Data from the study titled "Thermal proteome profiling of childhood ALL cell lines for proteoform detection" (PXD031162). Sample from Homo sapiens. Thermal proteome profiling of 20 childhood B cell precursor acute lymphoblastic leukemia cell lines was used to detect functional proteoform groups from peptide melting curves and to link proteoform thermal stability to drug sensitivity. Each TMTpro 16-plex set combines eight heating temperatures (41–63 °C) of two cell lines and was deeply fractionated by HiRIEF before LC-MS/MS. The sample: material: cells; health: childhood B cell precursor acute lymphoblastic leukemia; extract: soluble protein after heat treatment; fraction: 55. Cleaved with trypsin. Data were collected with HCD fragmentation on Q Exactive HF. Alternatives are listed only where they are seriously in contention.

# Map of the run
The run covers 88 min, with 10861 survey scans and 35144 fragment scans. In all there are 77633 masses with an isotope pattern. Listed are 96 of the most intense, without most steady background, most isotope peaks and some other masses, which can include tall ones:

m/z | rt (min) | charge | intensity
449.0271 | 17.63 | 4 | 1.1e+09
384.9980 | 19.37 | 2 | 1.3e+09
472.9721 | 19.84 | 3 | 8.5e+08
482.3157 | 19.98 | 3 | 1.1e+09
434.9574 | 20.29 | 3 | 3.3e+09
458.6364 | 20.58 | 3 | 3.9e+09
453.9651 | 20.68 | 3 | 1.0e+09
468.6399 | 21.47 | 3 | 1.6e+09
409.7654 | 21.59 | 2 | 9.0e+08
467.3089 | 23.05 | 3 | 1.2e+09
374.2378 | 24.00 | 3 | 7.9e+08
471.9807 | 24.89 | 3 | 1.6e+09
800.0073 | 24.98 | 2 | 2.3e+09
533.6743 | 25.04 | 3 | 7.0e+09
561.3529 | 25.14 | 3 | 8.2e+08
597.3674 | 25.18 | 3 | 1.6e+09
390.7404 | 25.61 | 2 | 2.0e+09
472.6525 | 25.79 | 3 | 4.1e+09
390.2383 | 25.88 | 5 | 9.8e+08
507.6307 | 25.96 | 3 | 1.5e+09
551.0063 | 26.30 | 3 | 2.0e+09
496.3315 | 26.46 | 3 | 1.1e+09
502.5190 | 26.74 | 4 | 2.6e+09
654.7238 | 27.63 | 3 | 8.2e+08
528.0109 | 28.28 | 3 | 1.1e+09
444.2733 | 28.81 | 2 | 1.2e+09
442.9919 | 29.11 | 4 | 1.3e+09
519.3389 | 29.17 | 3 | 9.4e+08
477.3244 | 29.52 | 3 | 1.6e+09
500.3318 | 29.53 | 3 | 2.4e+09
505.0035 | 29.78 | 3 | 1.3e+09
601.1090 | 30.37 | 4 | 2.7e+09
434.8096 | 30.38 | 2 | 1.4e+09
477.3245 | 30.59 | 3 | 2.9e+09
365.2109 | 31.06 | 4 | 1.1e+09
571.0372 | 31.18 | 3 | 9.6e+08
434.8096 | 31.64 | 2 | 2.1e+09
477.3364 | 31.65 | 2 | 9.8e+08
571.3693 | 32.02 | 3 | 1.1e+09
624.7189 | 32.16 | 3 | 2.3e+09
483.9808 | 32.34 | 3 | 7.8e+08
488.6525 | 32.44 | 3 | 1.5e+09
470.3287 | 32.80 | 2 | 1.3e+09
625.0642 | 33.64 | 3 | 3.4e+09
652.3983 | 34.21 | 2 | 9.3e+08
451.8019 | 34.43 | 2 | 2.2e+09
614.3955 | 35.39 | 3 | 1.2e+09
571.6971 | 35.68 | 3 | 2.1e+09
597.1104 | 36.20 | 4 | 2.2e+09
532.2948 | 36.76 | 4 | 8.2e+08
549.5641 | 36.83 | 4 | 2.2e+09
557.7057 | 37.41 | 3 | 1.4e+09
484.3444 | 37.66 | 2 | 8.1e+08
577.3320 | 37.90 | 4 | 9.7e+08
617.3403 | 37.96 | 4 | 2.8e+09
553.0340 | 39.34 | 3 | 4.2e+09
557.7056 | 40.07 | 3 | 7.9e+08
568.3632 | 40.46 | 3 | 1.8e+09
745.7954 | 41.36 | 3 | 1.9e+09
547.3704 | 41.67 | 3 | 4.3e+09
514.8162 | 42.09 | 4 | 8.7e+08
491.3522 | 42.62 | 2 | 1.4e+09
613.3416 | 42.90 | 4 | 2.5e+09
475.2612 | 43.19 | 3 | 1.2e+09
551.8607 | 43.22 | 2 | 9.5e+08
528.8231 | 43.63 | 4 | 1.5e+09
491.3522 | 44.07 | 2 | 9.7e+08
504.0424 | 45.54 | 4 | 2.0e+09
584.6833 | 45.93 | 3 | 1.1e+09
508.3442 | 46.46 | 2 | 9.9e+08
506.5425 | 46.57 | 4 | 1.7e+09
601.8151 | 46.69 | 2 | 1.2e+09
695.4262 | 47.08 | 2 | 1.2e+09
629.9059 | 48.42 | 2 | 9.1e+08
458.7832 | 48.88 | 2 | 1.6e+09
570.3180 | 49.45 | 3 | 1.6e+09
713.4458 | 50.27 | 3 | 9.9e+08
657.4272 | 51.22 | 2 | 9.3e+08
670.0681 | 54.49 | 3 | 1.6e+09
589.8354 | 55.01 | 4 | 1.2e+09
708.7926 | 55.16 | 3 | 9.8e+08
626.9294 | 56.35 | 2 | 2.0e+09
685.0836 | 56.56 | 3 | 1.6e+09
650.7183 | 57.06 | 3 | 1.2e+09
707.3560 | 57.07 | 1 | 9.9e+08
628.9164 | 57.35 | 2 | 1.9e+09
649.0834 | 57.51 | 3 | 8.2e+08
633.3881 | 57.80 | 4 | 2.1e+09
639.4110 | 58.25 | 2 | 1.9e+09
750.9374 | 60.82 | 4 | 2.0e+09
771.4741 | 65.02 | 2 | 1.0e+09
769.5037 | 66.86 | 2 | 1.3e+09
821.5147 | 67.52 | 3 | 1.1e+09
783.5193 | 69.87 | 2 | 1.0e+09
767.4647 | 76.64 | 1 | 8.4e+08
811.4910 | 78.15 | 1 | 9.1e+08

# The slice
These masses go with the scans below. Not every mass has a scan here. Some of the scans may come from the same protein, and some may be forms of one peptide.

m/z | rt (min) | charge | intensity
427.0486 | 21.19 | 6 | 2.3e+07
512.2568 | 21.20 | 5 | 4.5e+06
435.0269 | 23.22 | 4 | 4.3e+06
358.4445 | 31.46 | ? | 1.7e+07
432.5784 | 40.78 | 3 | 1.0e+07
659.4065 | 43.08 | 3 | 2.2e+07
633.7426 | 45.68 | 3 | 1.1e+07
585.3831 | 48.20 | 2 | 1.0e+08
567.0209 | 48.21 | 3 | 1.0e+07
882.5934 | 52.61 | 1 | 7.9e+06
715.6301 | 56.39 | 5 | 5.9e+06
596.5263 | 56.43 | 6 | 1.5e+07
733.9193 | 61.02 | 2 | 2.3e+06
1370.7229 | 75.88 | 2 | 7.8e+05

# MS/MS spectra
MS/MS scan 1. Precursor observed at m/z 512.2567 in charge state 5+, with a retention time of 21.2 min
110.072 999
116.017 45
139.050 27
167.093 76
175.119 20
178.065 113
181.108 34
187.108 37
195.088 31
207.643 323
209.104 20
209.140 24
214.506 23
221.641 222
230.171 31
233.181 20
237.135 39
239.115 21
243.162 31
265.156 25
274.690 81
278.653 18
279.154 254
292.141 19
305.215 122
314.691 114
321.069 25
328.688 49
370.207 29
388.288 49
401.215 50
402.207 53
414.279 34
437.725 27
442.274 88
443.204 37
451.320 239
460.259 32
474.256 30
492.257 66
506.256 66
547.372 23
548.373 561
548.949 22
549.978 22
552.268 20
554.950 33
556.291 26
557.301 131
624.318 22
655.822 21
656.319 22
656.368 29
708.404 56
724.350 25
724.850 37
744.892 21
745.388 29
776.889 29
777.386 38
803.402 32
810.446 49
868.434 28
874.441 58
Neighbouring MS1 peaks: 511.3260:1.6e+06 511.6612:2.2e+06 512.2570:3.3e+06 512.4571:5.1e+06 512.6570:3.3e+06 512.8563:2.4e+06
Peak labels: 451.320 = y1 +K[+304.2071]; 548.373 = y2 +P; 274.690 = y2++; 708.404 = y3 +C[+57.0215]; 868.434 = y4 +C[+57.0215]; 655.822 = y8++; 724.350 = y9++ +H; 442.274 = b1 +[+304.2071]-H; 221.641 = b1++; 557.301 = b2 +D; 279.154 = b2++; 656.368 = b3 +V; 328.688 = b3++; 803.402 = b4 +M[+15.9949]; 402.207 = b4++; 874.441 = b5 +A; 437.725 = b5++; 506.256 = b6++ +H; 624.318 = b8++ +VH; 776.889 = b11++ +TFG; 810.446 = b5-CH4SO; 414.279 = a1; 167.093 = int(GH-CO); 181.108 = int(AH-CO); 195.088 = int(GH); 209.104 = int(AH); 209.140 = int(HV-CO); 237.135 = int(HV); 239.115 = int(HT); 321.069 = int(C[+57.0215]C[+57.0215]); 443.204 = int(HTFG); 110.072 = immonium H; 305.215 = tag ion; 656.319 = y8++ isotope; 724.850 = y9++ isotope; 777.386 = b11++ isotope
Best hit: [+304.2071]-HDVM[+15.9949]AHVHTFGHC[+57.0215]C[+57.0215]PK[+304.2071], 99%

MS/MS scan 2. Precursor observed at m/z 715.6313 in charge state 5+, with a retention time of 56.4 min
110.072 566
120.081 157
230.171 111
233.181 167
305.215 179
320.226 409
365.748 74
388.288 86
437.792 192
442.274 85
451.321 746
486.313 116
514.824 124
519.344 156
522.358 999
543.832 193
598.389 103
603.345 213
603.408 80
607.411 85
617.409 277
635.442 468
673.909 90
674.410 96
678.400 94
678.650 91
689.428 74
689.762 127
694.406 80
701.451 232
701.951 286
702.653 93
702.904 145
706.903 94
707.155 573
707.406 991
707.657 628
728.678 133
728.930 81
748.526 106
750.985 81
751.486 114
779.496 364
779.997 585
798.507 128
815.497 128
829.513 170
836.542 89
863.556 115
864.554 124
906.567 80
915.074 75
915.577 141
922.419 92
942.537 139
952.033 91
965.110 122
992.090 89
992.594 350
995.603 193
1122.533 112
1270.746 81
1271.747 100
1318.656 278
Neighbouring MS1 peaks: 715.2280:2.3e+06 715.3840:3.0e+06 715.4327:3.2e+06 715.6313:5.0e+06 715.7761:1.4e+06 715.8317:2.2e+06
Peak labels: 451.321 = y1 +K[+304.2071]; 522.358 = y2 +A; 635.442 = y3 +L; 748.526 = y4 +I; 863.556 = y5 +D; 992.594 = y6 +E; 365.748 = b4++; 519.344 = b7++ +PPL; 617.409 = b9++ +PV; 701.451 = b11++ +PA; 750.985 = b12++ +V; 779.496 = b13++ +G; 864.554 = b15++ +IG; 915.074 = b16++ +T; 110.072 = immonium H; 305.215 = tag ion; 701.951 = b11++ isotope; 751.486 = b12++ isotope; 779.997 = b13++ isotope; 915.577 = b16++ isotope
Best hit: [+304.2071]-LVGRPPLPVPAVGIGTVHLHQHEDILAK[+304.2071] via the M+2 peak, 98%

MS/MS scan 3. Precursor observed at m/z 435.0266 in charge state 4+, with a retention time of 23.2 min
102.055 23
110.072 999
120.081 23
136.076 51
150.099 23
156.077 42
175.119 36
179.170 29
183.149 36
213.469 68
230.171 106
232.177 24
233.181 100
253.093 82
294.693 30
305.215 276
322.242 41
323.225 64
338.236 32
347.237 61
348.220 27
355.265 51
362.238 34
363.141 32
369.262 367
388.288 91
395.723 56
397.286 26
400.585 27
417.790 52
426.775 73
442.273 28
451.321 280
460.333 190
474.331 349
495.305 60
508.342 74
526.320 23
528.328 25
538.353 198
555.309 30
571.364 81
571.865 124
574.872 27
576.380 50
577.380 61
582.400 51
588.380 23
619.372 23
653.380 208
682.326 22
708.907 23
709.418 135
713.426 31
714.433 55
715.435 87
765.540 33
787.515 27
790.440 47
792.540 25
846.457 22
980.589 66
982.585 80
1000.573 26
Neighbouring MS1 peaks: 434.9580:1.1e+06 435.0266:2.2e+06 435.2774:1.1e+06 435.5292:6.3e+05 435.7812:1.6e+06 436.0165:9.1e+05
Peak labels: 451.321 = y1 +K[+304.2071]; 538.353 = y2 +S; 653.380 = y3 +N[+0.9840]; 790.440 = y4 +H; 395.723 = y4++; 1000.573 = y6 +PI; 369.262 = b1++ +[+304.2071]-K[+304.2071]; 417.790 = b2++ +P; 474.331 = b3++ +I; 400.585 = b5+++ +HN[+0.9840]; 253.093 = int(HN[+0.9840]); 110.072 = immonium H; 305.215 = tag ion
Best hit: [+304.2071]-K[+304.2071]PIHN[+0.9840]SK[+304.2071], 99%

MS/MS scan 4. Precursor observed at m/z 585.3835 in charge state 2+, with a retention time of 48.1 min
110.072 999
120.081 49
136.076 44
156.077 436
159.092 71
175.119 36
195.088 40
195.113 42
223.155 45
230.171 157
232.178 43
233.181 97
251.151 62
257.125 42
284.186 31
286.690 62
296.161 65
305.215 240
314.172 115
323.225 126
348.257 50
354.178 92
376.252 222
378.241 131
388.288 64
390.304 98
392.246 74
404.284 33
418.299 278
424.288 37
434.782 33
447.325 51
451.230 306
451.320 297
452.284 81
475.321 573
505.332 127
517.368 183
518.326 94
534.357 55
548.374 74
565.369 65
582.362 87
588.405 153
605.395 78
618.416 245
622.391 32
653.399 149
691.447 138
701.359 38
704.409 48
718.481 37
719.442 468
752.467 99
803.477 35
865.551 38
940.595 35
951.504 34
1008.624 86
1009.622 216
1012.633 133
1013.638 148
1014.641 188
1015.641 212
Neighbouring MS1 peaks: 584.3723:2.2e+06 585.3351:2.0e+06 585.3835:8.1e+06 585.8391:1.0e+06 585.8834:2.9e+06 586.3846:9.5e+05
Peak labels: no ion series assigned
Best hit: no reliable match

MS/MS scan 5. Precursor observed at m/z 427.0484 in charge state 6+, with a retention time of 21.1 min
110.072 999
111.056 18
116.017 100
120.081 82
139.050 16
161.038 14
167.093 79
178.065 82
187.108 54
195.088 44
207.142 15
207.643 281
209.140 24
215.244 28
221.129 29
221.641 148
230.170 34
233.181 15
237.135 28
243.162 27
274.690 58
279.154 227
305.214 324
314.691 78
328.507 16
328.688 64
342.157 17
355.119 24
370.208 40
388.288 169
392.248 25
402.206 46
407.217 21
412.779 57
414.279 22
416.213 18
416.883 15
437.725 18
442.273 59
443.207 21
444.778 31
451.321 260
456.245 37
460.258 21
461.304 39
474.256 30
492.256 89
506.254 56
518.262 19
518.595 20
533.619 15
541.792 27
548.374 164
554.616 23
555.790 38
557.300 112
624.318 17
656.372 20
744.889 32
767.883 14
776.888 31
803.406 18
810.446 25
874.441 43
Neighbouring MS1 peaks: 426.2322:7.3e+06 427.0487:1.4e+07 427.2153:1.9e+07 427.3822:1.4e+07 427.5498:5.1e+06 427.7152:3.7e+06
Same neutral mass as scan 1, in a different charge state and at about the same time. The peaks in common include scan 1's b5, b5++, b6++, b8++, b11++, y1, y2 and y2++.
Peak labels: 451.321 = y1 +K[+304.2071]; 548.374 = y2 +P; 274.690 = y2++; 442.273 = b1 +[+304.2071]-H; 221.641 = b1++; 557.300 = b2 +D; 279.154 = b2++; 656.372 = b3 +V; 328.688 = b3++; 803.406 = b4 +M[+15.9949]; 402.206 = b4++; 874.441 = b5 +A; 437.725 = b5++; 506.254 = b6++ +H; 555.790 = b7++ +V; 624.318 = b8++ +H; 776.888 = b11++ +TFG; 518.262 = b11+++; 810.446 = b5-CH4SO; 767.883 = b11-H2O++; 414.279 = a1; 167.093 = int(GH-CO); 195.088 = int(GH); 209.140 = int(HV-CO); 237.135 = int(HV); 342.157 = int(FGH); 355.119 = int(GHC[+57.0215]); 443.207 = int(HTFG); 110.072 = immonium H; 120.081 = immonium F; 305.214 = tag ion; 518.595 = b11+++ isotope
Best hit: [+304.2071]-HDVM[+15.9949]AHVHTFGHC[+57.0215]C[+57.0215]PK[+304.2071], 99%

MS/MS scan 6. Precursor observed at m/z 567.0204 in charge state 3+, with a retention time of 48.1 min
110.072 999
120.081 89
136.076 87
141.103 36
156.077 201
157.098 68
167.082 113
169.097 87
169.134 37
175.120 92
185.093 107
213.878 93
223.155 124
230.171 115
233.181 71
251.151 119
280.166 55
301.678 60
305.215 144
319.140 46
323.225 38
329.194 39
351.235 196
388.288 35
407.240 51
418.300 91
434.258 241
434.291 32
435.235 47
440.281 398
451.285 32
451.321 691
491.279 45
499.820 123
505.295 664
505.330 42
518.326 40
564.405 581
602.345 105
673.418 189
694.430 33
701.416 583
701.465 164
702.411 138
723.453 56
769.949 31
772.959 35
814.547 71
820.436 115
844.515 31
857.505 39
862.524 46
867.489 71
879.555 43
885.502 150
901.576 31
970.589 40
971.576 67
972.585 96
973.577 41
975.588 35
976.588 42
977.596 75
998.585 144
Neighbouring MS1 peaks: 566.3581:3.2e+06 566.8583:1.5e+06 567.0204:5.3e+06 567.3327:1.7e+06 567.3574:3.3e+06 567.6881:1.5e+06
Peak labels: 451.321 = y1 +K[+304.2071]; 564.405 = y2 +L; 701.465 = y3 +H; 351.235 = y3++; 814.547 = y4 +L; 901.576 = y5 +S; 499.820 = y6++ +P; 434.258 = b1 +[+304.2071]-E; 505.295 = b2 +A; 602.345 = b3 +P; 701.416 = b4 +V; 885.502 = b6 +PS; 998.585 = b7 +L; 434.291 = y1-NH3; 867.489 = b6-H2O; 673.418 = a4; 857.505 = a6; 970.589 = a7; 141.103 = int(AP-CO); 157.098 = int(PS-CO); 167.082 = int(PS-H2O); 169.097 = int(AP); 185.093 = int(PS); 223.155 = int(LH-CO); 251.151 = int(LH); 435.235 = int(PSLH); 110.072 = immonium H; 305.215 = tag ion
Best hit: [+304.2071]-EAPVPSLHLK[+304.2071], 99%

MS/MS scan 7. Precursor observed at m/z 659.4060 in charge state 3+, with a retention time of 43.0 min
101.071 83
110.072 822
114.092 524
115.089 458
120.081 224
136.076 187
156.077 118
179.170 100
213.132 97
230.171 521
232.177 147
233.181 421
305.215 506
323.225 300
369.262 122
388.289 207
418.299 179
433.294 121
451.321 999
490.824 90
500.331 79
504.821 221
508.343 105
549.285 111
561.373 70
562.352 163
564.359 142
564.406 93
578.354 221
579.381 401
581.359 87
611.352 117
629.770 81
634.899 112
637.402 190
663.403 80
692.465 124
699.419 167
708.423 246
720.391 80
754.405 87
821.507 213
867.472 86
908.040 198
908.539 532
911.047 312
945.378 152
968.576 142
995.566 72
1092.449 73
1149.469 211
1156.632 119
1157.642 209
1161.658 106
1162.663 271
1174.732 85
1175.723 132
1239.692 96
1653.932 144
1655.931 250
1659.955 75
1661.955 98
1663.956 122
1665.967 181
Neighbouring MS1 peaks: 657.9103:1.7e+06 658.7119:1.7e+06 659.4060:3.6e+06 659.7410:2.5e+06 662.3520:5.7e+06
Peak labels: 451.321 = y1 +K[+304.2071]; 579.381 = y2 +Q; 708.423 = y3 +E; 821.507 = y4 +L; 968.576 = y5 +F; 1239.692 = y7 +QE[+14.0157]; 369.262 = b1++ +[+304.2071]-K[+304.2071]; 433.294 = b2++ +Q; 504.821 = b3++ +E[+14.0157]; 578.354 = b4++ +F; 634.899 = b5++ +L; 699.419 = b6++ +E; 561.373 = y2-H2O; 562.352 = y2-NH3; 101.071 = immonium Q; 120.081 = immonium F; 305.215 = tag ion
Best hit: [+304.2071]-K[+304.2071]QE[+14.0157]FLEQK[+304.2071], 90%

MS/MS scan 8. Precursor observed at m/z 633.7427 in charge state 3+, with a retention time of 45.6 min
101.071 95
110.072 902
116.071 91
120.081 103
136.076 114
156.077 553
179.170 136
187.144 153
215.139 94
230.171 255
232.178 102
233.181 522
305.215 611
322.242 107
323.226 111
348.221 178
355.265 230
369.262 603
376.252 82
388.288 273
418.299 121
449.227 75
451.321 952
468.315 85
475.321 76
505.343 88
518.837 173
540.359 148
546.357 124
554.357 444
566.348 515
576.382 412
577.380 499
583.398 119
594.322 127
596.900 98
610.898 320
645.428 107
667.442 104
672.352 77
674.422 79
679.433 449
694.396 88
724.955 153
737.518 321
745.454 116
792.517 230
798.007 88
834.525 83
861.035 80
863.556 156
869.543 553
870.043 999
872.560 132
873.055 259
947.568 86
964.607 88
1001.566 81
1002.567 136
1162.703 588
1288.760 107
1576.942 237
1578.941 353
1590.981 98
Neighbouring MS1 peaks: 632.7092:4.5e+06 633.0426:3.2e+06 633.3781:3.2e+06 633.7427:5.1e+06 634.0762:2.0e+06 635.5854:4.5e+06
Peak labels: 451.321 = y1 +K[+304.2071]; 566.348 = y2 +D; 679.433 = y3 +I; 792.517 = y4 +L; 418.299 = b1 +[+304.2071]-I; 554.357 = b5++; 610.898 = b6++ +L; 667.442 = b7++ +I; 724.955 = b8++ +D; 305.215 = tag ion
Best hit: [+304.2071]-IK[+304.2071]EAGLIDK[+304.2071], 85%; alternatively [+304.2071]-IK[+304.2071]EGALIDK[+304.2071], 15%

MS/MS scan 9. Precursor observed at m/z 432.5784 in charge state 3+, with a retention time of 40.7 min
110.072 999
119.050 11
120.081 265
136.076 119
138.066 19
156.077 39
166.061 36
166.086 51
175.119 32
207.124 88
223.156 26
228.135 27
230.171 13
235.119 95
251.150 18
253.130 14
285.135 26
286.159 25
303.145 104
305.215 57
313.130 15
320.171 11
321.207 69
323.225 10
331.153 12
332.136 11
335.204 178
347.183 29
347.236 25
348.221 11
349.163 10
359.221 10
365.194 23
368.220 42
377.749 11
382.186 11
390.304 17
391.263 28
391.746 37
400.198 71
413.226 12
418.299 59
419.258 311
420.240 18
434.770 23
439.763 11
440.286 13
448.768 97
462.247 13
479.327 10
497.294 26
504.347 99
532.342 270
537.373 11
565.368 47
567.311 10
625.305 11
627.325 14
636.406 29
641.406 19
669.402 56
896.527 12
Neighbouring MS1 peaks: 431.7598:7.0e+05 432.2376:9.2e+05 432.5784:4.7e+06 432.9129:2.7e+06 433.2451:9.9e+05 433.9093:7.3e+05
Peak labels: 166.086 = y1 +F; 303.145 = y2 +H; 400.198 = y3 +P; 627.325 = y5 +IN; 419.258 = b1 +[+304.2071]-N; 532.342 = b2 +I; 669.402 = b3 +H; 335.204 = b3++; 391.746 = b4++ +I; 896.527 = b5 +N; 448.768 = b5++; 497.294 = b6++ +P; 285.135 = y2-H2O; 382.186 = y3-H2O; 439.763 = b5-H2O++; 391.263 = a1; 504.347 = a2; 641.406 = a3; 207.124 = int(PH-CO); 223.156 = int(IH-CO); 228.135 = int(IN); 235.119 = int(PH); 251.150 = int(IH); 349.163 = int(NPH); 365.194 = int(HIN); 462.247 = int(HINP); 110.072 = immonium H; 120.081 = immonium F; 305.215 = tag ion
Best hit: [+304.2071]-NIHINPHF, 99%

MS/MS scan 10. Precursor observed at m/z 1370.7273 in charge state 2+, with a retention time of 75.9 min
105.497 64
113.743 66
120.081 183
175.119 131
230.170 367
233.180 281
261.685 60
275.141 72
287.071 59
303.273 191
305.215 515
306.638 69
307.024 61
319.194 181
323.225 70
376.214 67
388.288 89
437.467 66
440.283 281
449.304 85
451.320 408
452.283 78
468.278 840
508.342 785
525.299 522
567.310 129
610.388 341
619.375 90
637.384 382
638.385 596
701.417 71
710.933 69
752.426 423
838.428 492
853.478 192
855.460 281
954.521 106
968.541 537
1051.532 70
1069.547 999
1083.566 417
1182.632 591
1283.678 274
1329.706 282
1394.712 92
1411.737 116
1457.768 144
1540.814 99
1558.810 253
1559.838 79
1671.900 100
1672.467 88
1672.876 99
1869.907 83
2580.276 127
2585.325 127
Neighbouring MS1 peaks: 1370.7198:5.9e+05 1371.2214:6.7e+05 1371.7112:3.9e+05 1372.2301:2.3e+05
Peak labels: 451.320 = y1 +K[+304.2071]; 508.342 = y2 +G; 637.384 = y3 +E; 855.460 = y4 +W[+31.9898]; 968.541 = y5 +L; 1083.566 = y6 +D; 1283.678 = y8 +TV; 1411.737 = y9 +Q; 1671.900 = y11 +IF; 468.278 = b1 +[+304.2071]-Y; 525.299 = b2 +G; 638.385 = b3 +I; 752.426 = b4 +N; 853.478 = b5 +T; 954.521 = b6 +T; 1069.547 = b7 +D; 1182.632 = b8 +I; 1329.706 = b9 +F; 1457.768 = b10 +Q; 1558.810 = b11 +T; 619.375 = y3-H2O; 838.428 = y4-NH3; 1394.712 = y9-NH3; 1051.532 = b7-H2O; 1540.814 = b11-H2O; 440.283 = a1; 610.388 = a3; 120.081 = immonium F; 305.215 = tag ion
Best hit: [+304.2071]-YGINTTDIFQTVDLW[+31.9898]EGK[+304.2071], 90%

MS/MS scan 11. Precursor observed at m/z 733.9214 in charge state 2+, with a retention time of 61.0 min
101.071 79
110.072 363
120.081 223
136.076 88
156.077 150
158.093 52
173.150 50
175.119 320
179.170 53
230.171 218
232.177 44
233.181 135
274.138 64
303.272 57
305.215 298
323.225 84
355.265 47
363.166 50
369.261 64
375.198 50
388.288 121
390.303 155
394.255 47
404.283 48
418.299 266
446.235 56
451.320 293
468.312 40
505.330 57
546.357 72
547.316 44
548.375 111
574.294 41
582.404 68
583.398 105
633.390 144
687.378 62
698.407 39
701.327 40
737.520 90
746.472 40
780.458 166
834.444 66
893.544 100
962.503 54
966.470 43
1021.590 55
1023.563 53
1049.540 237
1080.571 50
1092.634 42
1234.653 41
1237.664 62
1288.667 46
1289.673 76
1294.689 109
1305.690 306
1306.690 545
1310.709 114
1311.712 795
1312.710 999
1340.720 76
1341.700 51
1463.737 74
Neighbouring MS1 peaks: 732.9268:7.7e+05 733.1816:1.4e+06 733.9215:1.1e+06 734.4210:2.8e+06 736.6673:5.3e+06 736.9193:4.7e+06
Peak labels: 175.119 = y1 +R; 375.198 = y3 +AE; 446.235 = y4 +A; 574.294 = y5 +Q; 687.378 = y6 +L; 834.444 = y7 +F; 962.503 = y8 +Q; 1049.540 = y9 +S; 418.299 = b1 +[+304.2071]-I; 505.330 = b2 +S; 633.390 = b3 +Q; 780.458 = b4 +F; 893.544 = b5 +L; 1021.590 = b6 +Q; 1092.634 = b7 +A; 158.093 = y1-NH3; 390.303 = a1; 363.166 = int(SQF); 101.071 = immonium Q; 120.081 = immonium F; 305.215 = tag ion
Best hit: [+304.2071]-ISQFLQAAER, 99%

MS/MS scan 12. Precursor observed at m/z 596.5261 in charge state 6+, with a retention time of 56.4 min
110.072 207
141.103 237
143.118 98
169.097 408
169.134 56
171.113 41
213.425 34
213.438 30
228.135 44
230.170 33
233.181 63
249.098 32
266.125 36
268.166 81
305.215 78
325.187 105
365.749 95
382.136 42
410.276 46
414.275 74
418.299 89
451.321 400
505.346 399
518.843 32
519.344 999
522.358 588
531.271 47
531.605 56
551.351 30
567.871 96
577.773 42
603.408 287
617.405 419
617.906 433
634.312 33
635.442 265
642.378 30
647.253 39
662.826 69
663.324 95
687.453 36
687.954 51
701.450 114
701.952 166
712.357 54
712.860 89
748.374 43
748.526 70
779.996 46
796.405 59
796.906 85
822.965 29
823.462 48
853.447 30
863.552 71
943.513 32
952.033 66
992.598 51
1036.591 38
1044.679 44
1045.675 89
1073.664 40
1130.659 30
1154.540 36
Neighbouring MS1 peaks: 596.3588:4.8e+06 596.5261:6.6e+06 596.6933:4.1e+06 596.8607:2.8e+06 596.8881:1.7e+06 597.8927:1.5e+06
Peak labels: 451.321 = y1 +K[+304.2071]; 522.358 = y2 +A; 635.442 = y3 +L; 748.526 = y4 +I; 863.552 = y5 +D; 992.598 = y6 +E; 822.965 = y11++; 1036.591 = y16++; 418.299 = b1 +[+304.2071]-L; 365.749 = b4++ +VGR; 414.275 = b5++ +P; 519.344 = b7++ +PL; 567.871 = b8++ +P; 617.405 = b9++ +V; 701.450 = b11++ +PA; 141.103 = int(PA-CO); 143.118 = int(AV-CO); 169.097 = int(PA); 171.113 = int(AV); 228.135 = int(AVG); 266.125 = int(HQ); 268.166 = int(VPA); 325.187 = int(PAVG); 382.136 = int(HED); 110.072 = immonium H; 305.215 = tag ion; 617.906 = b9++ isotope; 701.952 = b11++ isotope; 823.462 = y11++ isotope
Best hit: [+304.2071]-LVGRPPLPVPAVGIGTVHLHQHEDILAK[+304.2071] via the M+2 peak, 98%

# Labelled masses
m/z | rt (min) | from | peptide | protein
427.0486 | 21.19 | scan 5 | [+304.2071]-HDVM[+15.9949]AHVHTFGHC[+57.0215]C[+57.0215]PK[+304.2071] | ADSL
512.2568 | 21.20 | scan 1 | [+304.2071]-HDVM[+15.9949]AHVHTFGHC[+57.0215]C[+57.0215]PK[+304.2071] | ADSL
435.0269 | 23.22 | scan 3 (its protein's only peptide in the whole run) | [+304.2071]-K[+304.2071]PIHN[+0.9840]SK[+304.2071] | SRFBP1 (rests on one peptide)
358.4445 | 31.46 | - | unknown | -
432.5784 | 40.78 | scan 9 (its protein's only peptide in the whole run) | [+304.2071]-NIHINPHF | RBM33 (rests on one peptide)
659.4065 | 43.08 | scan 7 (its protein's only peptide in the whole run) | [+304.2071]-K[+304.2071]QE[+14.0157]FLEQK[+304.2071] | CHMP4A (rests on one peptide)
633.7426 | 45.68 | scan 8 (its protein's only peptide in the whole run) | [+304.2071]-IK[+304.2071]EAGLIDK[+304.2071] | KAT2B (rests on one peptide)
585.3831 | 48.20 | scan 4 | unknown | -
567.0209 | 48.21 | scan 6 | [+304.2071]-EAPVPSLHLK[+304.2071] | ADISSP
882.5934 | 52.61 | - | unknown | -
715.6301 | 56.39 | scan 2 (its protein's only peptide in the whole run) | [+304.2071]-LVGRPPLPVPAVGIGTVHLHQHEDILAK[+304.2071] via the M+2 peak | DHTKD1 (rests on one peptide)
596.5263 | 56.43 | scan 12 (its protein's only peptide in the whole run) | [+304.2071]-LVGRPPLPVPAVGIGTVHLHQHEDILAK[+304.2071] via the M+2 peak | DHTKD1 (rests on one peptide)
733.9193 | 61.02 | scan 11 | [+304.2071]-ISQFLQAAER | TAGLN2
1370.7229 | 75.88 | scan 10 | [+304.2071]-YGINTTDIFQTVDLW[+31.9898]EGK[+304.2071] | TAGLN2

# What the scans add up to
- Scans 10 and 11: 2 peptides of Transgelin-2 (TAGLN2, P37802). These scans cover residues 93-120 of its 199 residues.